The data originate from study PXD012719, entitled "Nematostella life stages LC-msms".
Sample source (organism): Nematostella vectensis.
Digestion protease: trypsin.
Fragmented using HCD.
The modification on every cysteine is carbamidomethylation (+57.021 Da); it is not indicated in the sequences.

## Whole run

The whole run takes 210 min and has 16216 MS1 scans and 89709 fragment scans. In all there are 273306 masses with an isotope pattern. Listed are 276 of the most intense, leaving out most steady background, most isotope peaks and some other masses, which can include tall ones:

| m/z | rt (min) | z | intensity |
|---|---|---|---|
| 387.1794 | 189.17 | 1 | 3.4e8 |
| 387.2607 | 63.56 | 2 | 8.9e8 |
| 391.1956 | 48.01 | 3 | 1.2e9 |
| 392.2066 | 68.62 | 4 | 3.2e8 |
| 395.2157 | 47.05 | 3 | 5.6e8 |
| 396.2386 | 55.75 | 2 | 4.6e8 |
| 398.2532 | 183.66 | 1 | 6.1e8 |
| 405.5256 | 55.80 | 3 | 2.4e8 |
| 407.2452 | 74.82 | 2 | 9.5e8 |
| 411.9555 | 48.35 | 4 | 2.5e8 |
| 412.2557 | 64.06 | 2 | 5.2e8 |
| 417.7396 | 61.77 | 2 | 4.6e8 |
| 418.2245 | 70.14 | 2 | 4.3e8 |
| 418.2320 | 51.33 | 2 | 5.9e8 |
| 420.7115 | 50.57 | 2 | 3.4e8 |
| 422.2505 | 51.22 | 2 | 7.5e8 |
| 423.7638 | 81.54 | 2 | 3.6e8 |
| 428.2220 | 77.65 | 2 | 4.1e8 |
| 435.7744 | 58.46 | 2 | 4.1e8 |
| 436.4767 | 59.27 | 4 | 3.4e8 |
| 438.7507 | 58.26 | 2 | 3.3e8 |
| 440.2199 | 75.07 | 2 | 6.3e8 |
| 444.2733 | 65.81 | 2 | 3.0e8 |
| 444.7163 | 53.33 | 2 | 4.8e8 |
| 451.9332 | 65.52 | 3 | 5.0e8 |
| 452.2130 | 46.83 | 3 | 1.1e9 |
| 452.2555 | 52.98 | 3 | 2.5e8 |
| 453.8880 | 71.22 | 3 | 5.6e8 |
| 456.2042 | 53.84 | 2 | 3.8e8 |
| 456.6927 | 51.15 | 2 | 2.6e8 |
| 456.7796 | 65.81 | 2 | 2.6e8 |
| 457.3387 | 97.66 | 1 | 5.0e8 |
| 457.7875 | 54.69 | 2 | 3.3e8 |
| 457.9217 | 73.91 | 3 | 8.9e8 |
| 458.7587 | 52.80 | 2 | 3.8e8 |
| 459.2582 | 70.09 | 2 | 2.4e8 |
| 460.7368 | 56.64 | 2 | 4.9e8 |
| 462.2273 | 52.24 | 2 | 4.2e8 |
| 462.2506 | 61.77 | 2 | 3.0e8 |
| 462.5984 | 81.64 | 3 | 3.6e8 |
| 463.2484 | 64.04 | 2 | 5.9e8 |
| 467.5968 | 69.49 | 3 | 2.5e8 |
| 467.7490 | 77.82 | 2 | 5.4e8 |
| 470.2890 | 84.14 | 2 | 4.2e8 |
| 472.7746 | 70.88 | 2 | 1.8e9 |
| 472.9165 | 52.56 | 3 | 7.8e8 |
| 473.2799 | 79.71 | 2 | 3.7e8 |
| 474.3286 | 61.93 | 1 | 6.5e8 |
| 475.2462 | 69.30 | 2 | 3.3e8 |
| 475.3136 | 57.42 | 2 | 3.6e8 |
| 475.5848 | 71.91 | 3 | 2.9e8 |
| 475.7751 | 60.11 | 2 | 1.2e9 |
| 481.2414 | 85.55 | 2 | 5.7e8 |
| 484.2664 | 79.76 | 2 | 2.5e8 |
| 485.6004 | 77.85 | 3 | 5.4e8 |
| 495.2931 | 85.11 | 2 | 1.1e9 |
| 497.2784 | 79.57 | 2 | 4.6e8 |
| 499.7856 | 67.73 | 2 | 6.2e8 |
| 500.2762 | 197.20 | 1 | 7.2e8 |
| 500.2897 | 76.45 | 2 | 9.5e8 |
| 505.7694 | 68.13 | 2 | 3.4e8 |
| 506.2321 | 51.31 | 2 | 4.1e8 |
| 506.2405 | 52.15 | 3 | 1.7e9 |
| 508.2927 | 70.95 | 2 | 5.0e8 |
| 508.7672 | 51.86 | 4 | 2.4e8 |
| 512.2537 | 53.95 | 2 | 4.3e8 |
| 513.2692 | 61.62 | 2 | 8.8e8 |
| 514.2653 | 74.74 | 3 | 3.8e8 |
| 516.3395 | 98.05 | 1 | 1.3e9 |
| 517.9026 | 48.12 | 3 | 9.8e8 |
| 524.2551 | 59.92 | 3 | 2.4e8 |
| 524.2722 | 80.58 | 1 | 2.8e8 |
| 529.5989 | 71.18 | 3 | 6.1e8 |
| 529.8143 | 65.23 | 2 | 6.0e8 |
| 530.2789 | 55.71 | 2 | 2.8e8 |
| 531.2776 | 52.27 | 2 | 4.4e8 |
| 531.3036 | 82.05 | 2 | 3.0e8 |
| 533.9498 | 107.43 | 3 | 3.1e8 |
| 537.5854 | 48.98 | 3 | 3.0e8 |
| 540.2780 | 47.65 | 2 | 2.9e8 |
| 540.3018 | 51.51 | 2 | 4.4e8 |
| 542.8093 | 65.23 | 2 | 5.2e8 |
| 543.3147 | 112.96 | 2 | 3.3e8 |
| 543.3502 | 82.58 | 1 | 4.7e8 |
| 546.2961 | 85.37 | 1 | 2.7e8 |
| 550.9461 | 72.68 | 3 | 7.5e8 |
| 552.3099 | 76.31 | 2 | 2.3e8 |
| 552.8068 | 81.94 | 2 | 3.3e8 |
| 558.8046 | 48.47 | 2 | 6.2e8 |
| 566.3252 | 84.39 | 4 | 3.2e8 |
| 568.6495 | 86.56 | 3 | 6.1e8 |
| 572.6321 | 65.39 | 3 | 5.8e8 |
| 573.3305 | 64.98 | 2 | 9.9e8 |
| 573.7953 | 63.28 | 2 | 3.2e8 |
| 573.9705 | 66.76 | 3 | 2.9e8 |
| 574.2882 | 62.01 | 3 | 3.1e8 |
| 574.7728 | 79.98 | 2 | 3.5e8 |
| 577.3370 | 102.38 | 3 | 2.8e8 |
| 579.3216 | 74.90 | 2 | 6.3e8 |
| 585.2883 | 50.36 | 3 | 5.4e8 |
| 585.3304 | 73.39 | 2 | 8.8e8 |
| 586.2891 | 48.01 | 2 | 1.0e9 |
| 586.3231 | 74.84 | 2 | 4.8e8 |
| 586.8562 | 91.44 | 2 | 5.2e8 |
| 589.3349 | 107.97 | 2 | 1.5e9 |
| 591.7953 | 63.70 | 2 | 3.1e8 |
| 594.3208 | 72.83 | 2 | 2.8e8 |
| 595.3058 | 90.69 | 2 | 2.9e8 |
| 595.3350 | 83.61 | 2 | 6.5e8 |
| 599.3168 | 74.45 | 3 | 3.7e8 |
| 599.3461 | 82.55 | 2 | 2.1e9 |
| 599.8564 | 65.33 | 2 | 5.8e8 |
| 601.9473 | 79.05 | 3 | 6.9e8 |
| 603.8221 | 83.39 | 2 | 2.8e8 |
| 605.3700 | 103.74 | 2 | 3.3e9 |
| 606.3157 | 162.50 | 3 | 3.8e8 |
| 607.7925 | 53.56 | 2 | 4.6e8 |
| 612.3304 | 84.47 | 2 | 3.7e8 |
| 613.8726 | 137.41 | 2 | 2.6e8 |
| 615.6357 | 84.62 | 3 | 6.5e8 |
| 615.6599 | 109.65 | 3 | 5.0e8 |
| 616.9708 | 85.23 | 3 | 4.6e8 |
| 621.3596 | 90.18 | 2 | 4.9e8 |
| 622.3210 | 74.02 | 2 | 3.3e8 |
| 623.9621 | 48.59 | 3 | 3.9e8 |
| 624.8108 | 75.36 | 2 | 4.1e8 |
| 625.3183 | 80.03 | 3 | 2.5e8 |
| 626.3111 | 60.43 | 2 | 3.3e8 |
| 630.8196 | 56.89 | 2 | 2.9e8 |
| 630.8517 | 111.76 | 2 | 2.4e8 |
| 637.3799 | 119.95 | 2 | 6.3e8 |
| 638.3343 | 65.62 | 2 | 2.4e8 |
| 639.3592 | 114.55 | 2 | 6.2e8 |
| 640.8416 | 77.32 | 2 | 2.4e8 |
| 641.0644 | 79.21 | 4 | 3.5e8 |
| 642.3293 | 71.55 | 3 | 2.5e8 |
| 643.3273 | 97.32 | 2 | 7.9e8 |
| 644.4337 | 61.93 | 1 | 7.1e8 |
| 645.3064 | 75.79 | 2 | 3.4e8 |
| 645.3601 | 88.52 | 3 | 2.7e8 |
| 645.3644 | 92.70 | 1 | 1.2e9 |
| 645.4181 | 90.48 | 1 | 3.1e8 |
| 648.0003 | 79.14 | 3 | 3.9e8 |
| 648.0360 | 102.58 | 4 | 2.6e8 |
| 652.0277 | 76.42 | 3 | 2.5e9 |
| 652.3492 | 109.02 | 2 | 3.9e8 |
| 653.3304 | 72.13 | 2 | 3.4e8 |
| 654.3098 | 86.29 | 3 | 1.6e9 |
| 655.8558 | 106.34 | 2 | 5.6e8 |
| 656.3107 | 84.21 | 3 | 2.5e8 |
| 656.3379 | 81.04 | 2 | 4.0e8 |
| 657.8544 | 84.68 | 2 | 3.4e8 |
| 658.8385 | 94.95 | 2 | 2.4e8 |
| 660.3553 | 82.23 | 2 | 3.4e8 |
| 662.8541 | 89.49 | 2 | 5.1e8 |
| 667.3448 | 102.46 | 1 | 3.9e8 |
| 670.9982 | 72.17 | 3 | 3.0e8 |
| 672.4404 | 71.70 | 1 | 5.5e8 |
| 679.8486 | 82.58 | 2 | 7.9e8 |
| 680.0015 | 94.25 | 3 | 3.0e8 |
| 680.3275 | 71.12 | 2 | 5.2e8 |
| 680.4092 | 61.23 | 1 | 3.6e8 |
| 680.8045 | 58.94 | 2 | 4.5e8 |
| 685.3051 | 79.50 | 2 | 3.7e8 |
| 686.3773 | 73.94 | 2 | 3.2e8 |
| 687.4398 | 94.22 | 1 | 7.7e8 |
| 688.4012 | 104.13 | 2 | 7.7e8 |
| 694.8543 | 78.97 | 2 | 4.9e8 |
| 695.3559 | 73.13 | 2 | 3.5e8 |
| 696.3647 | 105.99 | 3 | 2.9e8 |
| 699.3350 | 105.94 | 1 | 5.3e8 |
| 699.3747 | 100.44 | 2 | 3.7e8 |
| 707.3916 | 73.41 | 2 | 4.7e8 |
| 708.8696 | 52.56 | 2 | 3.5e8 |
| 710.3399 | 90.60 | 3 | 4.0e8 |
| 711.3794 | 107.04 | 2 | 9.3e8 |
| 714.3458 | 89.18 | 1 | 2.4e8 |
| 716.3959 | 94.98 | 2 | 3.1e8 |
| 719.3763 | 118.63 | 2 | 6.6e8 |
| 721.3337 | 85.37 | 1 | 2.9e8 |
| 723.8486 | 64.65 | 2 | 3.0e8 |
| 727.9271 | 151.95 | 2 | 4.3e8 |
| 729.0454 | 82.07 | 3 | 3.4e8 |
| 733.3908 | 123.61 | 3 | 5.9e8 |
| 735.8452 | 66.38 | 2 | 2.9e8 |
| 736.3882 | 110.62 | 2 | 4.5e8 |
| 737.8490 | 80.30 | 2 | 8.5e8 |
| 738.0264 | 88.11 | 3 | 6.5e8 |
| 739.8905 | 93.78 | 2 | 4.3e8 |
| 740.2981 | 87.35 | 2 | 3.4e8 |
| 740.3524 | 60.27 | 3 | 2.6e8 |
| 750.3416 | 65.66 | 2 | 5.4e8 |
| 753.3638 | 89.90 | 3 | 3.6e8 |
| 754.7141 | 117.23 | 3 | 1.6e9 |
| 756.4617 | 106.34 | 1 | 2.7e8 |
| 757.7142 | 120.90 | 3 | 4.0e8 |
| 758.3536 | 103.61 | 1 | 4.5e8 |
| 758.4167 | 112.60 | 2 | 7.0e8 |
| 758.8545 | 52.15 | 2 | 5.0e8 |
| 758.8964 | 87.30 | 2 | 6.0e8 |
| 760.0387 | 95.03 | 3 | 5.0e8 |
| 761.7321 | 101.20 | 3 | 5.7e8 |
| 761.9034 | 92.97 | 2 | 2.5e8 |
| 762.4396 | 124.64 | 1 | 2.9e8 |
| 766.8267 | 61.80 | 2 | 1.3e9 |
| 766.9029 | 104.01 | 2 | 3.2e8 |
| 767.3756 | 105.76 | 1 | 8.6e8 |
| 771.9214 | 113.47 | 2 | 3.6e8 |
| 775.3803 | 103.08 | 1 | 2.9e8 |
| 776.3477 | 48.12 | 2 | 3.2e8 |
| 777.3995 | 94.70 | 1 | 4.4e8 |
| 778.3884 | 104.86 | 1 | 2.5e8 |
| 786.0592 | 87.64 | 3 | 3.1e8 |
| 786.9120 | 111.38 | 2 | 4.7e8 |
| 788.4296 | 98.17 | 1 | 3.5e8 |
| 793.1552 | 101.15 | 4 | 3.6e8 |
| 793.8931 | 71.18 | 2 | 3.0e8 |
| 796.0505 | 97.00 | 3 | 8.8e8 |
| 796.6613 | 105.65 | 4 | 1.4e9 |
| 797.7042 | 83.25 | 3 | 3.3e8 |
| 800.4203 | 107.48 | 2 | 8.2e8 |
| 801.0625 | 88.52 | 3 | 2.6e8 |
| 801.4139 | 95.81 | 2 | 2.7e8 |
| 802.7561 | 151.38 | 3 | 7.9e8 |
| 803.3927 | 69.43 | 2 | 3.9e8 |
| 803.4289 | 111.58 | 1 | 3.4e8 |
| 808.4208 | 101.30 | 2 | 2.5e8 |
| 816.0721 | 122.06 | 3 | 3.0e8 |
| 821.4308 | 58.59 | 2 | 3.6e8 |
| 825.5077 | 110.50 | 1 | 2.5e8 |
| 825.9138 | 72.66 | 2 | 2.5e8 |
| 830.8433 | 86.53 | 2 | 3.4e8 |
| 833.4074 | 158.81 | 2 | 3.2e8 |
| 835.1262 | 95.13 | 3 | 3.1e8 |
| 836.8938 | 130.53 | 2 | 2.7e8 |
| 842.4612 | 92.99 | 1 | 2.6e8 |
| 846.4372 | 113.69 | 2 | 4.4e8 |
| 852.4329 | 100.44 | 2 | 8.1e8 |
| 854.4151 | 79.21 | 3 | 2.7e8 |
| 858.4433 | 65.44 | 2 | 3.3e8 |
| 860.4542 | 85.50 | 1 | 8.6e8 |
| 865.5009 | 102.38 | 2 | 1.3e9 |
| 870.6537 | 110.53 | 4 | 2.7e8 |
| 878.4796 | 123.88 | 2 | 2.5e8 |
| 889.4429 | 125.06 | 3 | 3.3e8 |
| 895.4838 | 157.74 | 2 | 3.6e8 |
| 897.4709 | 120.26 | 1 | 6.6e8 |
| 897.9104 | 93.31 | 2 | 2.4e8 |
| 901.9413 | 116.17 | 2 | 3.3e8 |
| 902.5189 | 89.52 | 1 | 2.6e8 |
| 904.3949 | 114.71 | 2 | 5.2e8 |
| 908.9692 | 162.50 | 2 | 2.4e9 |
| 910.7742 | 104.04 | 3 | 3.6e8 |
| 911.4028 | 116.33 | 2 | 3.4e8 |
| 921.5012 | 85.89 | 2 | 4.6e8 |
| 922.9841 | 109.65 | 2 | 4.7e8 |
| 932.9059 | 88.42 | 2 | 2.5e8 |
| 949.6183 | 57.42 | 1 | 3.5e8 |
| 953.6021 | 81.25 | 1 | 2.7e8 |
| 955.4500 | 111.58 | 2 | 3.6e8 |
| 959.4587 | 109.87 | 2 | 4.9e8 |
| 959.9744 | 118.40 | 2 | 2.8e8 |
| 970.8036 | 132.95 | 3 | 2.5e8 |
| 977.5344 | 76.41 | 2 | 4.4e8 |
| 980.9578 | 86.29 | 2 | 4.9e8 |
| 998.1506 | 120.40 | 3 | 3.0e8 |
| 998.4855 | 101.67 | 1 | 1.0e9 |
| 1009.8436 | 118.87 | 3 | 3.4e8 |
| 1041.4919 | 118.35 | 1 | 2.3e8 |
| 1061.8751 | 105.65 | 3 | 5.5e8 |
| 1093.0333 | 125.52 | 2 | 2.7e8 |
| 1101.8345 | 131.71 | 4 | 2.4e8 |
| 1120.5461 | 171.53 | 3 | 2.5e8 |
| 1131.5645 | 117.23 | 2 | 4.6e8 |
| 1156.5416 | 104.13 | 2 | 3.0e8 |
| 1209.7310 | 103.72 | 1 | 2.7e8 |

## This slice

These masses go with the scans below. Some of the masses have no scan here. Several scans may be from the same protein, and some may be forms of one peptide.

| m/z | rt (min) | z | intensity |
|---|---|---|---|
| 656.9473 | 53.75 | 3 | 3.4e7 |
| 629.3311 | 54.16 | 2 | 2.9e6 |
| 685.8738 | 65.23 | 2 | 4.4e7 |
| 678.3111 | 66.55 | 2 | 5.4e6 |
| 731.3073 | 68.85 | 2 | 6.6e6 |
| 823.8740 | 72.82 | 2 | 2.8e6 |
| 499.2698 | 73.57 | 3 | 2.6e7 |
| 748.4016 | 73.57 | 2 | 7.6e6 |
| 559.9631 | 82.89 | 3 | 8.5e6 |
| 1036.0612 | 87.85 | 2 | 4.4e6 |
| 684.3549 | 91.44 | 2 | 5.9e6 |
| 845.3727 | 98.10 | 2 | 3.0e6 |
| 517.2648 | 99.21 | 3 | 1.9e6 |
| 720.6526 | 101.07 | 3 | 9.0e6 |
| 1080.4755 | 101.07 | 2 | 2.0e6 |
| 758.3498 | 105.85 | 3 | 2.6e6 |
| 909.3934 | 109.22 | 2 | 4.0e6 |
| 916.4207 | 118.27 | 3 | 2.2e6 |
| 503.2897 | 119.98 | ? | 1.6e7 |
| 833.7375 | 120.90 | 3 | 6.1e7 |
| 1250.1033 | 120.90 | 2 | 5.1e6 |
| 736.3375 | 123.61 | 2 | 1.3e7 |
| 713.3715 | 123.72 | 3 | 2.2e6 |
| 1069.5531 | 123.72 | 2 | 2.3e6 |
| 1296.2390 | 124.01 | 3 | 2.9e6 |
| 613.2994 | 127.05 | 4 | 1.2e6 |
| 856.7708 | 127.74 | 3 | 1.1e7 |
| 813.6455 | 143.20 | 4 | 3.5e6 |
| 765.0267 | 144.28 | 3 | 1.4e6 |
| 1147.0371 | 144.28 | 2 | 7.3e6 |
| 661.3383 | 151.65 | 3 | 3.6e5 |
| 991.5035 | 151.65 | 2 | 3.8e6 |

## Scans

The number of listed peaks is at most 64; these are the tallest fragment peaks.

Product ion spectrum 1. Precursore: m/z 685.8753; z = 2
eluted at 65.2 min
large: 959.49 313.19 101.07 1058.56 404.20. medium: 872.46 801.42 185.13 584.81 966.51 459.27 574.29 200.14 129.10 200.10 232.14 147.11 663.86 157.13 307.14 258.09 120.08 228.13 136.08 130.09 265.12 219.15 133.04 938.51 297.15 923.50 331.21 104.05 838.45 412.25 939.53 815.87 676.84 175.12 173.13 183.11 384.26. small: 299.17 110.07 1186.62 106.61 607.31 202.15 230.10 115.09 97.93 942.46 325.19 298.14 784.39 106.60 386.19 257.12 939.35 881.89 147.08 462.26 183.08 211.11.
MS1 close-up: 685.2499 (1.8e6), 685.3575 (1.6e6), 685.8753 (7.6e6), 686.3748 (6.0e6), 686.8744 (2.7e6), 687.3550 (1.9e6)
Possible identities:
* LAQVSANIDQVGR, 99%
Ion assignments: 101.07 immonium Q, 157.13 a2, 175.12 y1, 185.13 b2, 200.10 internal AQ, 200.14 internal QV-CO, 228.13 internal QV, 232.14 y2, 299.17 internal AQV, 313.19 b3, 331.21 y3, 384.26 a4, 412.25 b4, 459.27 y4, 574.29 y5, 584.81 y11-H2O^2, 784.39 y7-NH3, 801.42 y7, 872.46 y8, 942.46 y9-NH3, 959.49 y9, 1058.56 y10, 1186.62 y11

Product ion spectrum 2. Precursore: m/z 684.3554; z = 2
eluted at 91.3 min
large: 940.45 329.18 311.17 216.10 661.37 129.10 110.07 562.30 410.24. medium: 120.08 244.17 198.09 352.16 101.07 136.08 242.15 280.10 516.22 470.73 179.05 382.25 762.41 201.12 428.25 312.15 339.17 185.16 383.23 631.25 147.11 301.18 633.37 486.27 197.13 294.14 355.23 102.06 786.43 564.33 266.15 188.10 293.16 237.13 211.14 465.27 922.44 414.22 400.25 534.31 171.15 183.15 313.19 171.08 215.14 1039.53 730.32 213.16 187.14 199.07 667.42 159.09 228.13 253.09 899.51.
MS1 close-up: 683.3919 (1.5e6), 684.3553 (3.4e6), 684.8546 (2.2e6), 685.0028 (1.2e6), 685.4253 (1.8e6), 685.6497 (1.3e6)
Possible identities:
* QSLVPLVDHVTC, 99%
Ion assignments: 101.07 a1, 110.07 immonium H, 179.05 y1, 183.15 internal PL-CO, 185.16 internal LV-CO, 188.10 a2, 197.13 internal VP, 198.09 b2-H2O, 199.07 b2-NH3, 201.12 internal SL, 211.14 internal PL, 213.16 internal LV, 216.10 b2, 237.13 internal HV, 253.09 internal DH, 280.10 y2, 301.18 a3, 311.17 b3-H2O, 329.18 b3, 352.16 internal VDH, 400.25 a4, 410.24 b4-H2O, 428.25 b4, 470.73 y8^2, 486.27 b9-H2O^2, 516.22 y4, 562.30 internal PLVDH, 631.25 y5, 661.37 internal PLVDHV, 730.32 y6, 922.44 y8-H2O, 940.45 y8, 1039.53 y9

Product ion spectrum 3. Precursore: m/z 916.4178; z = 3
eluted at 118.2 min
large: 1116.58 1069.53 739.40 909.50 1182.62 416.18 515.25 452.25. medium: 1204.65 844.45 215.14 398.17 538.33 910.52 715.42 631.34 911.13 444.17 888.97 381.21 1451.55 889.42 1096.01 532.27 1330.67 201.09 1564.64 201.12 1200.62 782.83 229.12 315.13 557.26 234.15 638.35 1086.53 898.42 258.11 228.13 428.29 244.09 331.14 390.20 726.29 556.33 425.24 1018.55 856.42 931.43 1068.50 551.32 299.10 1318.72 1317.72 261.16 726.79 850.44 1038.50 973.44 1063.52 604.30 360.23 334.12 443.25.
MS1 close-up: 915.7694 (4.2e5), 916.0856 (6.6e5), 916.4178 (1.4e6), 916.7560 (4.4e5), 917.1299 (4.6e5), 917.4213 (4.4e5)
Possible identities:
* ADQELMM[Oxidation]YSHDNIICGITSVAFSK picked at isotope +1, 85%
Ion assignments: 234.15 y2, 315.13 b3, 331.14 internal ICG, 381.21 y3, 416.18 a4, 444.17 b4, 452.25 y4, 551.32 y5, 557.26 b5, 638.35 y6, 726.29 b12^2, 739.40 y7, 782.83 b13^2, 909.50 y9, 1069.53 y10, 1182.62 y11, 1451.55 b12, 1564.64 b13

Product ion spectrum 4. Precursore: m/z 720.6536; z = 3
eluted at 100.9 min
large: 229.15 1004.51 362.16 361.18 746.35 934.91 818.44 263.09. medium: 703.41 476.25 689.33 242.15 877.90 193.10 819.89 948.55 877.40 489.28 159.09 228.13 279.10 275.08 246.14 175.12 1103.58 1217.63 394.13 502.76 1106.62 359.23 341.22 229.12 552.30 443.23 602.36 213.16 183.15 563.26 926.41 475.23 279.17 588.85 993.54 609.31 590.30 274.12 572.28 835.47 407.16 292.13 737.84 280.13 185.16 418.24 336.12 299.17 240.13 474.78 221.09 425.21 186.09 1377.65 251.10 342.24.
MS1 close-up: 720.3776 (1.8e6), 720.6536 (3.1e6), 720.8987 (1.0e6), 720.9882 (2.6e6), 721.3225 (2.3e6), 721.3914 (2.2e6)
Possible identities:
* AGYDDFNCNVWDTLKGER, 99%
Ion assignments: 159.09 immonium W, 175.12 y1, 193.10 internal GY-CO, 221.09 internal GY, 251.10 internal YD-CO, 274.12 b3-H2O, 275.08 internal NC, 279.10 internal YD, 292.13 b3, 336.12 internal GYD, 361.18 y3, 394.13 internal YDD, 407.16 b4, 489.28 y4, 502.76 y8^2, 602.36 y5, 609.31 y10^2, 689.33 y11^2, 703.41 y6, 737.84 y12-NH3^2, 746.35 y12^2, 818.44 y7, 819.89 y13^2, 877.40 y14^2, 877.90 y14^2 M+1, 926.41 y15-NH3^2, 934.91 y15^2, 1004.51 y8, 1103.58 y9, 1217.63 y10, 1377.65 y11

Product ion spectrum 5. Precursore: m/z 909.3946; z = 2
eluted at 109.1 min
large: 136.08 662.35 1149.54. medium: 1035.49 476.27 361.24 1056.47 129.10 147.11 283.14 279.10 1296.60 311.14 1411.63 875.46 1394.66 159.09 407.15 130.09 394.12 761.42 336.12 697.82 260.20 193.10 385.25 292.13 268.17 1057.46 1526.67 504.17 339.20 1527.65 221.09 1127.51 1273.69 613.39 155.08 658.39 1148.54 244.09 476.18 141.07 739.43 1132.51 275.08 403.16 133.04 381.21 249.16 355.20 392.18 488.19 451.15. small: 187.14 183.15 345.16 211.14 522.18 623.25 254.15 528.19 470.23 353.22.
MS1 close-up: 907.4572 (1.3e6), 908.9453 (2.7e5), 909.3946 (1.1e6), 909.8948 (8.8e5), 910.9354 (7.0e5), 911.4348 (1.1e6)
Relative to scan 4, this peptide measures about 342.16 Da lighter. Shared peaks include scan 4's b3 and b4. Shifted by that mass: scan 4's y4 to 147.11 (y1 here), y5 to 260.20 (y2 here), y6 to 361.24 (y3 here), y7 to 476.27 (y4 here), y8 to 662.35 (y5 here).
Possible identities:
* AGYDDFNCNVWDTLK, 99%
Ion assignments: 129.10 y1-H2O, 130.09 y1-NH3, 133.04 immonium C(cam), 136.08 immonium Y, 147.11 y1, 159.09 immonium W, 193.10 internal GY-CO, 221.09 internal GY, 260.20 y2, 275.08 internal NC, 279.10 internal YD, 292.13 b3, 336.12 internal GYD, 361.24 y3, 394.12 internal YDD, 403.16 internal WDT, 407.15 b4, 476.27 y4, 504.17 b5-H2O, 522.18 b5, 662.35 y5, 761.42 y6, 875.46 y7, 1035.49 y8, 1132.51 y9-NH3, 1149.54 y9, 1296.60 y10, 1411.63 y11, 1526.67 y12

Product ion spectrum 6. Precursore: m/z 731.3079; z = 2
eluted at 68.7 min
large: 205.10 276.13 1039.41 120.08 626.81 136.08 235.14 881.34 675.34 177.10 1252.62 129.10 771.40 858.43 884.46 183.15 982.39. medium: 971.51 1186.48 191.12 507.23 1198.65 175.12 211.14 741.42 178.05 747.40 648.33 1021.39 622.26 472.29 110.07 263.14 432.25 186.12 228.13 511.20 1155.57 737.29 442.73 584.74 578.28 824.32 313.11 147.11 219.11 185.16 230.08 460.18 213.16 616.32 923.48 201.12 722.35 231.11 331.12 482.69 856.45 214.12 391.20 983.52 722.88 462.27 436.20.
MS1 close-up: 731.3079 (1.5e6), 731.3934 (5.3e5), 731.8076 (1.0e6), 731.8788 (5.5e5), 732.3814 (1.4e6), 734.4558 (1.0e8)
Possible identities:
* GFAFGTGSDDATCR, 99%
Ion assignments: 120.08 immonium F, 175.12 y1, 177.10 a2, 205.10 b2, 276.13 b3, 436.20 y3, 482.69 y9-H2O^2, 507.23 y4, 511.20 y10-H2O^2, 584.74 y11-H2O^2, 622.26 y5, 737.29 y6, 824.32 y7, 881.34 y8, 982.39 y9, 1021.39 y10-H2O, 1039.41 y10, 1186.48 y11

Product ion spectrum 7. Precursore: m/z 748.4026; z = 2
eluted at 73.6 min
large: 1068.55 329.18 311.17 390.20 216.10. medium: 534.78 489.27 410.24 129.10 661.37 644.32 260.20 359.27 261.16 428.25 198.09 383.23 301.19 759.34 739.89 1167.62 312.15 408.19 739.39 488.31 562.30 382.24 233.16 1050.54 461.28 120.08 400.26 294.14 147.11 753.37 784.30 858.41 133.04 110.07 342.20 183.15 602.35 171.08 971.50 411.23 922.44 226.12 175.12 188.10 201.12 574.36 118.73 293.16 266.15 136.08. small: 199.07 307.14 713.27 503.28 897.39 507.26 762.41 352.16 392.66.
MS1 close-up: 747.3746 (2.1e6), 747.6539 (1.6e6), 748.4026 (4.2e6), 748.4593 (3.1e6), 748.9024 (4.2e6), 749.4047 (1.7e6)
Against scan 2, the neutral mass is about 128.09 Da heavier. Recurring here: that scan's b2, b3 and b4. Shifted by that mass: that scan's y1 to 307.14 (y2 here), y2 to 408.19 (y3 here), y4 to 644.32 (y5 here), y5 to 759.34 (y6 here), y6 to 858.41 (y7 here).
Possible identities:
* QSLVPLVDHVTCK, 99%
Ion assignments: 110.07 immonium H, 129.10 y1-H2O, 133.04 immonium C(cam), 147.11 y1, 188.10 a2, 198.09 b2-H2O, 199.07 b2-NH3, 201.12 internal SL, 216.10 b2, 301.19 a3, 307.14 y2, 311.17 b3-H2O, 312.15 b3-NH3, 329.18 b3, 352.16 internal VDH, 400.26 a4, 408.19 y3, 410.24 b4-H2O, 411.23 b4-NH3, 428.25 b4, 507.26 y4, 534.78 y9^2, 562.30 internal PLVDH, 644.32 y5, 661.37 internal PLVDHV, 739.39 p-H2O^2, 739.89 p-H2O^2 M+1, 759.34 y6, 858.41 y7, 971.50 y8, 1050.54 y9-H2O, 1068.55 y9, 1167.62 y10

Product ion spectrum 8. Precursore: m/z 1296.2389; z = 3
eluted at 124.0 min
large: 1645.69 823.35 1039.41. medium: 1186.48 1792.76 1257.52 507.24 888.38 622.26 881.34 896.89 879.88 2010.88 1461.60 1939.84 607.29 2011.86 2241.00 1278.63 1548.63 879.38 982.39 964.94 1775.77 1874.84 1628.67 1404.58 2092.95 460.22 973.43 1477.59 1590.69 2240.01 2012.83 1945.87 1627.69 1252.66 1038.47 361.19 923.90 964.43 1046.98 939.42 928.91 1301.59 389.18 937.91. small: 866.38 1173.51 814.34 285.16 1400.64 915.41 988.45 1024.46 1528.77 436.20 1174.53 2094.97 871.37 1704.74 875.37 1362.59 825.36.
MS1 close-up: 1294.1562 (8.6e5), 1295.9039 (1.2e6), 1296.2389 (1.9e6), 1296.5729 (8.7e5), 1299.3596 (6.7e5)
Possible identities:
* GGTCVQTFTGHESDINAVAFFPSGFAFGTGSDDATCR picked at isotope +2, 99%
Ion assignments: 285.16 internal NAV, 389.18 internal FPSG, 436.20 y3, 460.22 internal PSGFA, 507.24 y4, 607.29 internal PSGFAF, 622.26 y5, 814.34 y16-H2O^2, 823.35 y16^2, 879.38 b17-H2O^2, 879.88 b17-NH3^2, 881.34 y8, 888.38 b17^2, 896.89 y17^2, 928.91 b18-H2O^2, 937.91 b18^2, 964.43 b19-H2O^2, 964.94 b19-NH3^2, 973.43 b19^2, 982.39 y9, 1038.47 b20-NH3^2, 1039.41 y10, 1046.98 b20^2, 1186.48 y11, 1257.52 y12, 1362.59 b13, 1404.58 y13, 1461.60 y14, 1477.59 b14, 1548.63 y15, 1590.69 b15, 1627.69 y16-H2O, 1628.67 y16-NH3, 1645.69 y16, 1704.74 b16, 1775.77 b17, 1792.76 y17, 1874.84 b18, 1939.84 y18, 1945.87 b19, 2010.88 y19, 2092.95 b20, 2240.01 b21, 2241.00 b21 M+1

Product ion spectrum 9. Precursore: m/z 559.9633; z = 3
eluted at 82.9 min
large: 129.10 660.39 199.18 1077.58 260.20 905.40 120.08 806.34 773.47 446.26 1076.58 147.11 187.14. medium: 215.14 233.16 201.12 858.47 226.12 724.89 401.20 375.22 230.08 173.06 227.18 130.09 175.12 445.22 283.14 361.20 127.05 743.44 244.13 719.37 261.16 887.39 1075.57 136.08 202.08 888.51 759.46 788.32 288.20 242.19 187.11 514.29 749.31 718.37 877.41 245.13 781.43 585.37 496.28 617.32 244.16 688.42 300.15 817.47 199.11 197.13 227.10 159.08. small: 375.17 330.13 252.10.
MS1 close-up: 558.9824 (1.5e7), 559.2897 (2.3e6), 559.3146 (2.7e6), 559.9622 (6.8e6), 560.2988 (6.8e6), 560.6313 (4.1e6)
Possible identities:
* KMDTTGDGVITIADLK, 98%
Ion assignments: 129.10 y1-H2O, 130.09 y1-NH3, 147.11 y1, 230.08 internal GDG, 242.19 y2-H2O, 260.20 y2, 300.15 internal IAD, 375.17 b3, 375.22 y3, 401.20 internal TIAD, 446.26 y4, 514.29 y10-NH3^2, 660.39 y6, 749.31 b7, 773.47 y7, 788.32 b8-H2O, 806.34 b8, 877.41 a9, 887.39 b9-H2O, 905.40 b9

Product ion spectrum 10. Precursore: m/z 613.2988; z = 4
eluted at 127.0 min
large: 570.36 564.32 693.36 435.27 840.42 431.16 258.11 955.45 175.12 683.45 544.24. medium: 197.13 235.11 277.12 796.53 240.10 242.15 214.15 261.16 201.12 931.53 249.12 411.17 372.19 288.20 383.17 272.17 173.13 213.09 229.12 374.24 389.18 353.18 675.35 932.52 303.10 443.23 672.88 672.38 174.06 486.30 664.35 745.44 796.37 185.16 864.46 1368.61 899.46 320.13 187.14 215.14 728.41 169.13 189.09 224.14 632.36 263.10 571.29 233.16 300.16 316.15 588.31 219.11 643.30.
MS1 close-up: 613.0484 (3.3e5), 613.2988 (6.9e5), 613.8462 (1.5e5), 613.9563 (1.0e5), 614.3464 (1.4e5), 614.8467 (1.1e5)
Possible identities:
* QLFAQFDKDGSGSLDFEEFLR picked at isotope +1, 90%
Ion assignments: 175.12 y1, 214.15 a2, 224.14 b2-H2O, 242.15 b2, 288.20 y2, 316.15 internal SLD, 372.19 b3-NH3, 435.27 y3, 443.23 b4-NH3, 564.32 y4, 571.29 b5-NH3, 588.31 b5, 675.35 y5-H2O, 693.36 y5, 796.37 b15-H2O^2, 840.42 y6, 955.45 y7

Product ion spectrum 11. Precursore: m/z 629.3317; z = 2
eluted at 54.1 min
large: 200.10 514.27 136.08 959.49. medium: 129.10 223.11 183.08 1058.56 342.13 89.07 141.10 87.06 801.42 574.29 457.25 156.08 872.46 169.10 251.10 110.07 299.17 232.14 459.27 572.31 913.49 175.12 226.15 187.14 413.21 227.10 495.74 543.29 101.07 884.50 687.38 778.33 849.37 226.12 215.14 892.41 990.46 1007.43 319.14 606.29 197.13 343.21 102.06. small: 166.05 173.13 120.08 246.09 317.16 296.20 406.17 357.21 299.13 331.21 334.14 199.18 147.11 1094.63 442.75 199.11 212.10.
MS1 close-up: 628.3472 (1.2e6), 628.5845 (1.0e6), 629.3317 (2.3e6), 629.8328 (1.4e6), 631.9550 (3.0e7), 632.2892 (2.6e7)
Compared with scan 1, this peptide measures about 113.09 Da lighter. Shared peaks include scan 1's y2, y3, y4, y5, y7, y8, y9 and y10. Moved by the same mass: scan 1's b3 to 200.10 (b2 here), b4 to 299.17 (b3 here).
Possible identities:
* AQVSANIDQVGR, 99%
Ion assignments: 87.06 immonium N, 101.07 immonium Q, 175.12 y1, 183.08 b2-NH3, 200.10 b2, 232.14 y2, 299.17 b3, 331.21 y3, 459.27 y4, 574.29 y5, 687.38 y6, 801.42 y7, 872.46 y8, 959.49 y9, 1058.56 y10

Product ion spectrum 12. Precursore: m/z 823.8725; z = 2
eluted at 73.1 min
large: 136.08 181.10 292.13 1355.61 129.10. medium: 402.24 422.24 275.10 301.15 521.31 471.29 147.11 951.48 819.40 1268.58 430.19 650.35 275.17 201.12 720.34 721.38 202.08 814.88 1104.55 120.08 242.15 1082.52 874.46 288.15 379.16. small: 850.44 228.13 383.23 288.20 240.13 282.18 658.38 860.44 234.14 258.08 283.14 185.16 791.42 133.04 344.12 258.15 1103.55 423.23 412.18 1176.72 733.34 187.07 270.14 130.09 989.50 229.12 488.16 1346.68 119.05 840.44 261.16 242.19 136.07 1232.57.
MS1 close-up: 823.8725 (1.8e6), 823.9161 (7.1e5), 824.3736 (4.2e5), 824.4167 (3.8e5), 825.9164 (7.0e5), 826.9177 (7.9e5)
Possible identities:
* YQSGEMTEAEVFQK, 99%
Ion assignments: 120.08 immonium F, 129.10 y1-H2O, 130.09 y1-NH3, 136.08 immonium Y, 147.11 y1, 187.07 internal GE, 201.12 internal EV-CO, 229.12 internal EV, 258.15 y2-NH3, 275.10 b2-NH3, 275.17 y2, 292.13 b2, 379.16 b3, 422.24 y3, 521.31 y4, 650.35 y5, 721.38 y6, 733.34 y13-H2O^2, 850.44 y7, 951.48 y8, 1082.52 y9, 1268.58 y11, 1355.61 y12
Probable co-eluting peptide: NSVELNGIVCGTPASK, charge 2, m/z 823.42; its peaks: 202.08 b2, 234.14 y2, 301.15 b3, 402.24 y4, 430.19 b4, 720.34 y7, 819.40 y8, 1103.55 y11

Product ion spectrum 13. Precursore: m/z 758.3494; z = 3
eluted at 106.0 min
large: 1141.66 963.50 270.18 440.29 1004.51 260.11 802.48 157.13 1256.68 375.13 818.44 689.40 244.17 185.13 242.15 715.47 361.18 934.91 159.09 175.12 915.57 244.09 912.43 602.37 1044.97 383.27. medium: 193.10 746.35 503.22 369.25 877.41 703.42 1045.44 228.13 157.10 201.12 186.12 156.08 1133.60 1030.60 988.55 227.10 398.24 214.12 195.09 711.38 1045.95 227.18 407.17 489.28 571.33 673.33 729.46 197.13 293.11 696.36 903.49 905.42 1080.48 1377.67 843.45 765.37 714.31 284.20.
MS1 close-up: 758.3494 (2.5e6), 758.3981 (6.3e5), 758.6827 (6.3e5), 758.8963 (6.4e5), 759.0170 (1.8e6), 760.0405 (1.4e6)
Relative to scan 4, the neutral mass is about 113.09 Da heavier. Shared peaks include that scan's y5, y6, y7, y8, y11, y12^2, y14^2 and y15^2.
Possible identities:
* LAGYDDFNCNVWDTLKGER, 99%
Ion assignments: 157.13 a2, 159.09 immonium W, 175.12 y1, 185.13 b2, 242.15 b3, 361.18 y3, 489.28 y4, 602.37 y5, 703.42 y6, 746.35 y12^2, 818.44 y7, 877.41 y14^2, 934.91 y15^2, 1004.51 y8, 1044.97 y17^2, 1080.48 y18^2, 1377.67 y11

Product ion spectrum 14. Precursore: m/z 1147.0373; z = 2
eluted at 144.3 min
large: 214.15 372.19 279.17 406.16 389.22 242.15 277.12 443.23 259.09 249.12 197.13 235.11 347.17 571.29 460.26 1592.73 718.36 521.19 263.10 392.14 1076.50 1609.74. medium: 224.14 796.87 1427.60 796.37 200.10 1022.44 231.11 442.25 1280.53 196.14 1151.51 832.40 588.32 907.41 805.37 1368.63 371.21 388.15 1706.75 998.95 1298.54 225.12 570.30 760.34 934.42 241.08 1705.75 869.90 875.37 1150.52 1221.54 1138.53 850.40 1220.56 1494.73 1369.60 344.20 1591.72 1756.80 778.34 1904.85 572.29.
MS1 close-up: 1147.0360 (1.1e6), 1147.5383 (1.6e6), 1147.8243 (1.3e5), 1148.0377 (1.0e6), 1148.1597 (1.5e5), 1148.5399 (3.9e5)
Possible identities:
* QLFAQFDKDGSGSLDFEEFL, 90%
Ion assignments: 200.10 internal AQ, 214.15 a2, 224.14 b2-H2O, 225.12 b2-NH3, 235.11 internal FD-CO, 241.08 internal EE-H2O, 242.15 b2, 249.12 internal FE-CO, 259.09 internal EE, 263.10 internal FD, 277.12 internal FE, 279.17 y2, 347.17 internal FAQ, 371.21 b3-H2O, 372.19 b3-NH3, 388.15 internal FEE-H2O, 389.22 b3, 392.14 internal DFE, 406.16 internal FEE, 442.25 b4-H2O, 443.23 b4-NH3, 460.26 b4, 521.19 internal DFEE, 570.30 b5-H2O, 571.29 b5-NH3, 588.32 b5, 718.36 b6-NH3, 796.37 b15-H2O^2, 796.87 b15-NH3^2, 805.37 b15^2, 832.40 b7-H2O, 850.40 b7, 869.90 b16-H2O^2, 934.42 b17-H2O^2, 998.95 b18-H2O^2, 1076.50 b9-NH3, 1138.53 p-NH3^2, 1220.56 b11-NH3, 1494.73 b14, 1591.72 b15-H2O, 1592.73 b15-NH3, 1609.74 b15, 1705.75 y15, 1706.75 y15 M+1, 1756.80 b16, 1904.85 y17

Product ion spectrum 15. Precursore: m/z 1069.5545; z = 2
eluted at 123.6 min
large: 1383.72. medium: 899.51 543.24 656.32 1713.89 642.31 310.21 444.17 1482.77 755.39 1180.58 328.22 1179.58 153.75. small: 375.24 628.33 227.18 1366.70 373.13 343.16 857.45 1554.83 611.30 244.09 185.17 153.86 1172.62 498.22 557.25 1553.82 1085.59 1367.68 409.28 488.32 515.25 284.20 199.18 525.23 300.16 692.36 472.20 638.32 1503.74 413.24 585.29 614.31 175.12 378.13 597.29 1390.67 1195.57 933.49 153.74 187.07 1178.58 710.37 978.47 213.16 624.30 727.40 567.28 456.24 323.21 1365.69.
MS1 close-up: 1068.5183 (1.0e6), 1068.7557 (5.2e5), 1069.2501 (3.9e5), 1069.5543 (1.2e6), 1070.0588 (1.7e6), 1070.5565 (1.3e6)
Possible identities:
* IVGGEEAVPNSWPWQLSLR, 99%
Ion assignments: 175.12 y1, 185.17 a2, 187.07 internal GE, 213.16 b2, 244.09 internal GGE, 300.16 internal EAV, 343.16 internal VGGE, 373.13 internal GGEE, 375.24 y3, 456.24 b5, 488.32 y4, 557.25 internal SWPW, 567.28 b6-H2O, 585.29 b6, 628.33 a7, 638.32 b7-H2O, 656.32 b7, 692.36 y11^2, 727.40 a8, 755.39 b8, 899.51 y7, 1085.59 y8, 1172.62 y9, 1366.70 y11-NH3, 1383.72 y11, 1553.82 y13, 1554.83 y13 M+1

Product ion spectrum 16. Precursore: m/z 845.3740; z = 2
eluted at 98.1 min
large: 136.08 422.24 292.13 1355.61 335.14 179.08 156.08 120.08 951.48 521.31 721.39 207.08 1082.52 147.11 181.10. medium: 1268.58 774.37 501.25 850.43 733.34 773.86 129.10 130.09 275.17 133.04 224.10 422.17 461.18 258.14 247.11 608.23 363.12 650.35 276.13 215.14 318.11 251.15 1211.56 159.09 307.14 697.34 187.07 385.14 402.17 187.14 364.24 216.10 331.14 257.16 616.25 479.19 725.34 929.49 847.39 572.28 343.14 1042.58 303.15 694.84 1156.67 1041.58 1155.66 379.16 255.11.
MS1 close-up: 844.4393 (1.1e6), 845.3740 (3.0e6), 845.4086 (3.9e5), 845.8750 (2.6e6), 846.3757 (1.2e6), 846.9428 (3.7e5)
Relative to scan 12, this peptide measures about 43.00 Da heavier. Shared peaks include that scan's y4, y5, y6, y7, y8, y9, y11 and y12. Shifted by that mass: that scan's b2 to 335.14, b3 to 422.17.
Possible identities:
* [Carbamyl]-YQSGEMTEAEVFQK, 85%
Ion assignments: 120.08 immonium F, 129.10 y1-H2O, 130.09 y1-NH3, 136.08 immonium Y, 147.11 y1, 179.08 a1, 187.07 internal GE, 207.08 b1, 216.10 internal QS, 257.16 y2-H2O, 258.14 y2-NH3, 275.17 y2, 276.13 internal FQ, 307.14 a2, 318.11 b2-NH3, 335.14 b2, 422.17 b3, 422.24 y3, 461.18 b4-H2O, 479.19 b4, 521.31 y4, 608.23 b5, 650.35 y5, 721.39 y6, 733.34 y13-H2O^2, 850.43 y7, 951.48 y8, 1082.52 y9, 1211.56 y10, 1268.58 y11, 1355.61 y12

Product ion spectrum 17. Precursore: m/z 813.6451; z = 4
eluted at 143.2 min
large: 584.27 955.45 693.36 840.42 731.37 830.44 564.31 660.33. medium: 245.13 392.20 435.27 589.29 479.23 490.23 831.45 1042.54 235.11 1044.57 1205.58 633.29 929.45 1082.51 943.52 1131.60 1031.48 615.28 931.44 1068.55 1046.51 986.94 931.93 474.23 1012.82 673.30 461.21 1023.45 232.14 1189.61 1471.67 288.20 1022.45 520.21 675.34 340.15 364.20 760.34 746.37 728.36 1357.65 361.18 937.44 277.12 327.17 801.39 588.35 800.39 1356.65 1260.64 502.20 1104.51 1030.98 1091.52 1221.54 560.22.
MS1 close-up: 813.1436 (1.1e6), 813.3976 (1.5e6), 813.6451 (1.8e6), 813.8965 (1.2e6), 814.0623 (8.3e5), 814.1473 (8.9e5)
Possible identities:
* LTDDEVKQLFAQFDKDGSGSLDFEEFLR picked at isotope +2, 99%
Ion assignments: 277.12 internal FE, 288.20 y2, 392.20 b7-H2O^2, 435.27 y3, 564.31 y4, 673.30 b6, 675.34 y5-H2O, 693.36 y5, 800.39 y14^2, 801.39 b7, 840.42 y6, 929.45 b8, 931.44 y16^2, 937.44 y7-H2O, 955.45 y7, 986.94 y17-NH3^2, 1022.45 y18-NH3^2, 1030.98 y18^2, 1031.48 y18^2 M+1, 1042.54 b9, 1068.55 y8, 1082.51 b20-H2O^2, 1091.52 b20^2, 1104.51 y19^2, 1189.61 b10, 1205.58 b22^2, 1260.64 b11, 1356.65 y12, 1357.65 y12 M+1, 1471.67 y13

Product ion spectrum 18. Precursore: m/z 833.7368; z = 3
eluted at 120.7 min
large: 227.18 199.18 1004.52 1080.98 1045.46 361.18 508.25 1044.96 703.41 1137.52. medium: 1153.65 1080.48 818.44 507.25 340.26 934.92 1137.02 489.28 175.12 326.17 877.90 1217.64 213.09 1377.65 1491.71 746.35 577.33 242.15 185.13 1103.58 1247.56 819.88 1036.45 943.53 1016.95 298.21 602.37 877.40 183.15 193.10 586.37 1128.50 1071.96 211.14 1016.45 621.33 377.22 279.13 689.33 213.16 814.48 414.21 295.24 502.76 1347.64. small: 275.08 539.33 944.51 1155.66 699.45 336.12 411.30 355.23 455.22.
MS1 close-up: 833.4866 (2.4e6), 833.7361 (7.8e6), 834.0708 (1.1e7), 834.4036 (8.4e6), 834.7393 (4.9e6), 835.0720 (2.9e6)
Relative to scan 13, this peptide measures about 226.16 Da heavier. Shared peaks include scan 13's y7, y8, y11, y12^2, y14^2, y15^2, y17^2 and y18^2. Shifted by that mass: scan 13's b2 to 411.30 (b4 here).
Possible identities:
* LLLAGYDDFNCNVWDTLKGER, 99%
Ion assignments: 175.12 y1, 185.13 internal LA, 199.18 a2, 227.18 b2, 242.15 internal LAG, 275.08 internal NC, 298.21 internal LLA, 336.12 internal GYD, 340.26 b3, 355.23 internal LLAG, 361.18 y3, 411.30 b4, 489.28 y4, 502.76 y8^2, 602.37 y5, 689.33 y11^2, 703.41 y6, 746.35 y12^2, 818.44 y7, 819.88 y13^2, 877.40 y14^2, 877.90 y14^2 M+1, 934.92 y15^2, 1004.52 y8, 1016.45 y16^2, 1016.95 y16^2 M+1, 1036.45 y17-NH3^2, 1044.96 y17^2, 1045.46 y17^2 M+1, 1071.96 y18-NH3^2, 1080.48 y18^2, 1080.98 y18^2 M+1, 1103.58 y9, 1128.50 y19-NH3^2, 1137.02 y19^2, 1137.52 y19^2 M+1, 1217.64 y10, 1377.65 y11, 1491.71 y12

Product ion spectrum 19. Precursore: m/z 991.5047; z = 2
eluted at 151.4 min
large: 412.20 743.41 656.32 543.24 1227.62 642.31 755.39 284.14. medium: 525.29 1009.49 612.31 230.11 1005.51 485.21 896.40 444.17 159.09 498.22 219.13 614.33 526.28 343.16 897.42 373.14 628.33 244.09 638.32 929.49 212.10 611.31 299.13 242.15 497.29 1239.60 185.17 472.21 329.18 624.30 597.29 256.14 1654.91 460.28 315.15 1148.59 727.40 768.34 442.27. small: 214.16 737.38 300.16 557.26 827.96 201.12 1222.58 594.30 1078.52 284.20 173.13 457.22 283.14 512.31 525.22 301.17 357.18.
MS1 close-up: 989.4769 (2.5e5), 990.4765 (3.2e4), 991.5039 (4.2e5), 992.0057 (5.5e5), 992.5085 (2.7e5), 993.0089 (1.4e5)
Compared with scan 15, the neutral mass is about 156.10 Da lighter. Recurring here: that scan's b7 and b8. Moved by the same mass: scan 15's y3 to 219.13 (y2 here), y7 to 743.41 (y6 here), y8 to 929.49 (y7 here), y11 to 1227.62 (y10 here).
Possible identities:
* IVGGEEAVPNSWPWQLSL, 90%
Ion assignments: 159.09 immonium W, 185.17 a2, 201.12 y2-H2O, 219.13 y2, 244.09 internal GGE, 299.13 internal PNS, 300.16 internal EAV, 329.18 internal QLS, 343.16 internal VGGE, 373.14 internal GGEE, 412.20 internal PWQ, 442.27 y4-H2O, 460.28 y4, 485.21 internal PNSW, 612.31 internal PWQLS, 628.33 a7, 638.32 b7-H2O, 656.32 b7, 727.40 a8, 737.38 b8-H2O, 743.41 y6, 755.39 b8, 768.34 internal PNSWPW, 929.49 y7, 1222.58 b12-NH3, 1227.62 y10, 1239.60 b12

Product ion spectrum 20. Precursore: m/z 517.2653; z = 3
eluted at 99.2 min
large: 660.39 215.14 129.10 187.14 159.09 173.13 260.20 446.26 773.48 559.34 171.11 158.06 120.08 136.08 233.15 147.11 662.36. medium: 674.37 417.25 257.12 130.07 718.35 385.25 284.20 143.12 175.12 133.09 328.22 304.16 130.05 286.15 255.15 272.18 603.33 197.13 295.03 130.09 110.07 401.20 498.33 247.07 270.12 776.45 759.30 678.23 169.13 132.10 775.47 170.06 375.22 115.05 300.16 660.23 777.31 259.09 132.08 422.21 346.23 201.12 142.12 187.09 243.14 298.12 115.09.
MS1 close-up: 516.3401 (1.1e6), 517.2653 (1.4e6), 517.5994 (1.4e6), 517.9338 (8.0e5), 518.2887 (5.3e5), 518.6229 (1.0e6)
Against scan 9, this peptide measures about 128.09 Da lighter. The peaks in common include that scan's y1, y2, y3, y4, y6 and y7. Shifted by that mass: that scan's b3 to 247.07 (b2 here), b9 to 777.31 (b8 here).
Possible identities:
* MDTTGDGVITIADLK, 99%
Ion assignments: 129.10 y1-H2O, 130.09 y1-NH3, 147.11 y1, 247.07 b2, 260.20 y2, 300.16 internal IAD, 328.22 internal ITI, 375.22 y3, 401.20 internal TIAD, 446.26 y4, 559.34 y5, 660.23 b7-H2O, 660.39 y6, 759.30 b8-H2O, 773.48 y7, 777.31 b8

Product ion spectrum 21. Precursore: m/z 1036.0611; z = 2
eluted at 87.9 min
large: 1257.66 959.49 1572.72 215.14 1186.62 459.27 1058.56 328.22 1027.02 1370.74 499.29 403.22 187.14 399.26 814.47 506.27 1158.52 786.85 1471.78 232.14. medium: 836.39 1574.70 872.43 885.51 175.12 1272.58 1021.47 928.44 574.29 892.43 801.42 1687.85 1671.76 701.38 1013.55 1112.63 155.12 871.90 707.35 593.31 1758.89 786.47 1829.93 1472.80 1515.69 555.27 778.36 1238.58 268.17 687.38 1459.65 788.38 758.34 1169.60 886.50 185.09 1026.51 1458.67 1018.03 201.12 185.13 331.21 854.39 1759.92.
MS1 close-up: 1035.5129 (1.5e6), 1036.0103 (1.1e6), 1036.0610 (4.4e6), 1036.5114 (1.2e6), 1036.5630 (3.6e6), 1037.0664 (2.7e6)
Against scan 1, this peptide measures about 700.37 Da heavier. Recurring here: scan 1's y2, y3, y4, y5, y7, y9, y10 and y11. Moved by the same mass: that scan's b2 to 885.51 (b9 here), b3 to 1013.55 (b10 here), b4 to 1112.63 (b11 here).
Possible identities:
* KIAADTTLAQVSANIDQVGR, 99%
Ion assignments: 175.12 y1, 185.13 internal IA, 187.14 internal TL-CO, 215.14 internal TL, 232.14 y2, 331.21 y3, 459.27 y4, 499.29 b5, 574.29 y5, 687.38 y6, 701.38 b7, 786.47 a8, 801.42 y7, 814.47 b8, 885.51 b9, 959.49 y9, 1013.55 b10, 1058.56 y10, 1112.63 b11, 1169.60 y11-NH3, 1186.62 y11, 1257.66 y12, 1370.74 y13, 1471.78 y14, 1687.85 y16, 1758.89 y17, 1829.93 y18

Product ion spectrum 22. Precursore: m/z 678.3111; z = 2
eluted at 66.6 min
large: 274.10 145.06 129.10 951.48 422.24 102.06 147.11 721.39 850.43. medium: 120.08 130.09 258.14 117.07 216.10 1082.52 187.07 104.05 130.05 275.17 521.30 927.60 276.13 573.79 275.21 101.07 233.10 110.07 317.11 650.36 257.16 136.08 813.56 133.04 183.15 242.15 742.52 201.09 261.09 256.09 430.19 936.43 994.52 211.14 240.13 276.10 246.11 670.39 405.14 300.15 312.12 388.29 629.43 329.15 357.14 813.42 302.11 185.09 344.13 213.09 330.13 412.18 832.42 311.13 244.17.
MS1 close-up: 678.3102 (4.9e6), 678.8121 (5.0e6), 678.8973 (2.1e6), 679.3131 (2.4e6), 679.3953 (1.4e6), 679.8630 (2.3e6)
Against scan 12, the neutral mass is about 291.12 Da lighter. Shared peaks include that scan's y2, y3, y4, y5, y6, y7, y8 and y9.
Possible identities:
* SGEMTEAEVFQK, 99%
Ion assignments: 101.07 immonium Q, 102.06 immonium E, 104.05 immonium M, 117.07 a2, 120.08 immonium F, 129.10 y1-H2O, 130.09 y1-NH3, 145.06 b2, 147.11 y1, 187.07 internal GE, 201.09 internal EA, 233.10 internal MT, 246.11 a3, 256.09 b3-H2O, 257.16 y2-H2O, 258.14 y2-NH3, 261.09 internal EM, 274.10 b3, 275.17 y2, 276.13 internal FQ, 300.15 internal AEV, 312.12 internal EAE-H2O, 330.13 internal EAE, 405.14 b4, 422.24 y3, 521.30 y4, 650.36 y5, 721.39 y6, 832.42 y7-H2O, 850.43 y7, 951.48 y8, 1082.52 y9

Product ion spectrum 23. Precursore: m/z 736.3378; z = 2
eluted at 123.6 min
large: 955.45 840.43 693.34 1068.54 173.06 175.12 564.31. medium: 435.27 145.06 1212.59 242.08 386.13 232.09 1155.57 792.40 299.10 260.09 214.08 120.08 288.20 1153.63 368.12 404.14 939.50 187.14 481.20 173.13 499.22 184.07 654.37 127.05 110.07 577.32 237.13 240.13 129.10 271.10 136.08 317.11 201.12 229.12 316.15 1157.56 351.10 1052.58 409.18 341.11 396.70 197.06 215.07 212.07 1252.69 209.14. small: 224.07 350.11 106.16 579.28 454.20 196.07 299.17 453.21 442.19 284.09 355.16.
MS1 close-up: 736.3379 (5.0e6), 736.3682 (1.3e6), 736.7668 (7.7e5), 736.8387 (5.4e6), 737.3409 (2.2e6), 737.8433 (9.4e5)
Possible identities:
* DGSGSLDFEEFLR, 99%
Ion assignments: 120.08 immonium F, 145.06 a2, 173.06 b2, 173.13 internal SL-CO, 175.12 y1, 201.12 internal SL, 229.12 internal LD, 232.09 a3, 242.08 b3-H2O, 260.09 b3, 288.20 y2, 299.10 b4-H2O, 316.15 internal SLD, 317.11 b4, 386.13 b5-H2O, 404.14 b5, 435.27 y3, 499.22 b6-H2O, 564.31 y4, 840.43 y6, 955.45 y7, 1068.54 y8, 1155.57 y9, 1212.59 y10
Probable co-eluting peptide: HVGDLGNVVAGDDGKACIDMTDALVTLVGEHSVVGR, charge 5, m/z 736.17; its peaks: 237.13 b2, 409.18 b4, 654.37 y6, 792.40 b8, 939.50 y9, 1052.58 y10, 1153.63 y11

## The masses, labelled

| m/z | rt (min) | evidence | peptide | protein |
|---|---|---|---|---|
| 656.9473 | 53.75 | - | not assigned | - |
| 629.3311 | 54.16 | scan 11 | AQVSANIDQVGR | Uncharacterized protein (A7S5Z1) |
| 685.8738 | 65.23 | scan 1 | LAQVSANIDQVGR | Uncharacterized protein (A7S5Z1) |
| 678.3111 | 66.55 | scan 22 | SGEMTEAEVFQK | EF-hand domain-containing protein (A7STK5) |
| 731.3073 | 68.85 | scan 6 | GFAFGTGSDDATCR | Uncharacterized protein (A7S5Z1) |
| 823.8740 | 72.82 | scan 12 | YQSGEMTEAEVFQK | EF-hand domain-containing protein (A7STK5) |
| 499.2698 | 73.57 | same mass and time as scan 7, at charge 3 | QSLVPLVDHVTCK | Peptidase S1 domain-containing protein (A7SBN1) |
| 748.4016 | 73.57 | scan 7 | QSLVPLVDHVTCK | Peptidase S1 domain-containing protein (A7SBN1) |
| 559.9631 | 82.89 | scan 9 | KMDTTGDGVITIADLK | EF-hand domain-containing protein (A7STK5) |
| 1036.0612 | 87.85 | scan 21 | KIAADTTLAQVSANIDQVGR | Uncharacterized protein (A7S5Z1) |
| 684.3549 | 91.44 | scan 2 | QSLVPLVDHVTC | Peptidase S1 domain-containing protein (A7SBN1) |
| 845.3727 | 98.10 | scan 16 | [Carbamyl]-YQSGEMTEAEVFQK | EF-hand domain-containing protein (A7STK5) |
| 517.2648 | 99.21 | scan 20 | MDTTGDGVITIADLK | EF-hand domain-containing protein (A7STK5) |
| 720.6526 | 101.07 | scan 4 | AGYDDFNCNVWDTLKGER | Uncharacterized protein (A7S5Z1) |
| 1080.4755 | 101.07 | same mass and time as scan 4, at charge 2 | AGYDDFNCNVWDTLKGER | Uncharacterized protein (A7S5Z1) |
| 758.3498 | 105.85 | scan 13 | LAGYDDFNCNVWDTLKGER | Uncharacterized protein (A7S5Z1) |
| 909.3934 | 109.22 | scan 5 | AGYDDFNCNVWDTLK | Uncharacterized protein (A7S5Z1) |
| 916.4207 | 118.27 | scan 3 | ADQELMM[Oxidation]YSHDNIICGITSVAFSK picked at isotope +1 | Uncharacterized protein (A7S5Z1) |
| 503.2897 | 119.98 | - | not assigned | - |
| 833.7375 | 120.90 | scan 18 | LLLAGYDDFNCNVWDTLKGER | Uncharacterized protein (A7S5Z1) |
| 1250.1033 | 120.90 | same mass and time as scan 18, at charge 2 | LLLAGYDDFNCNVWDTLKGER | Uncharacterized protein (A7S5Z1) |
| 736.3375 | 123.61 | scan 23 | DGSGSLDFEEFLR | EF-hand domain-containing protein (A7STK5) |
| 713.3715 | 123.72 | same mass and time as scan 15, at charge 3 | IVGGEEAVPNSWPWQLSLR | Peptidase S1 domain-containing protein (A7SBN1) |
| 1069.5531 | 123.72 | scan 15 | IVGGEEAVPNSWPWQLSLR | Peptidase S1 domain-containing protein (A7SBN1) |
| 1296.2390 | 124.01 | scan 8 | GGTCVQTFTGHESDINAVAFFPSGFAFGTGSDDATCR picked at isotope +2 | Uncharacterized protein (A7S5Z1) |
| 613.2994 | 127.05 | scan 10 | QLFAQFDKDGSGSLDFEEFLR picked at isotope +1 | EF-hand domain-containing protein (A7STK5) |
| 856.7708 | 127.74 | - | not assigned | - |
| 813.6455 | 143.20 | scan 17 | LTDDEVKQLFAQFDKDGSGSLDFEEFLR picked at isotope +2 | EF-hand domain-containing protein (A7STK5) |
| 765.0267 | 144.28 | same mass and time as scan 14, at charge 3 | QLFAQFDKDGSGSLDFEEFL | EF-hand domain-containing protein (A7STK5) |
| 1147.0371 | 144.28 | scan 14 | QLFAQFDKDGSGSLDFEEFL | EF-hand domain-containing protein (A7STK5) |
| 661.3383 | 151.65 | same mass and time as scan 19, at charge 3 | IVGGEEAVPNSWPWQLSL | Peptidase S1 domain-containing protein (A7SBN1) |
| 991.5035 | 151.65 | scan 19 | IVGGEEAVPNSWPWQLSL | Peptidase S1 domain-containing protein (A7SBN1) |

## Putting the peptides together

- Scans 1, 3, 4, 5, 6, 8, 11, 13, 18 and 21: 10 peptides of Uncharacterized protein (NEMVEDRAFT_v1g105798, A7S5Z1). These scans cover residues 23-42, 215-251, 257-280 and 284-304 of its 340 residues.
- Scans 2, 7, 15 and 19: 4 peptides of Peptidase S1 domain-containing protein (NEMVEDRAFT_v1g209768, A7SBN1). These scans cover residues 21-39 and 147-159 of its 244 residues.
- Scans 9, 10, 12, 14, 16, 17, 20, 22 and 23: 8 peptides of EF-hand domain-containing protein (NEMVEDRAFT_v1g131227, A7STK5). These scans cover residues 76-103, 123-138 and 149-162 of its 192 residues.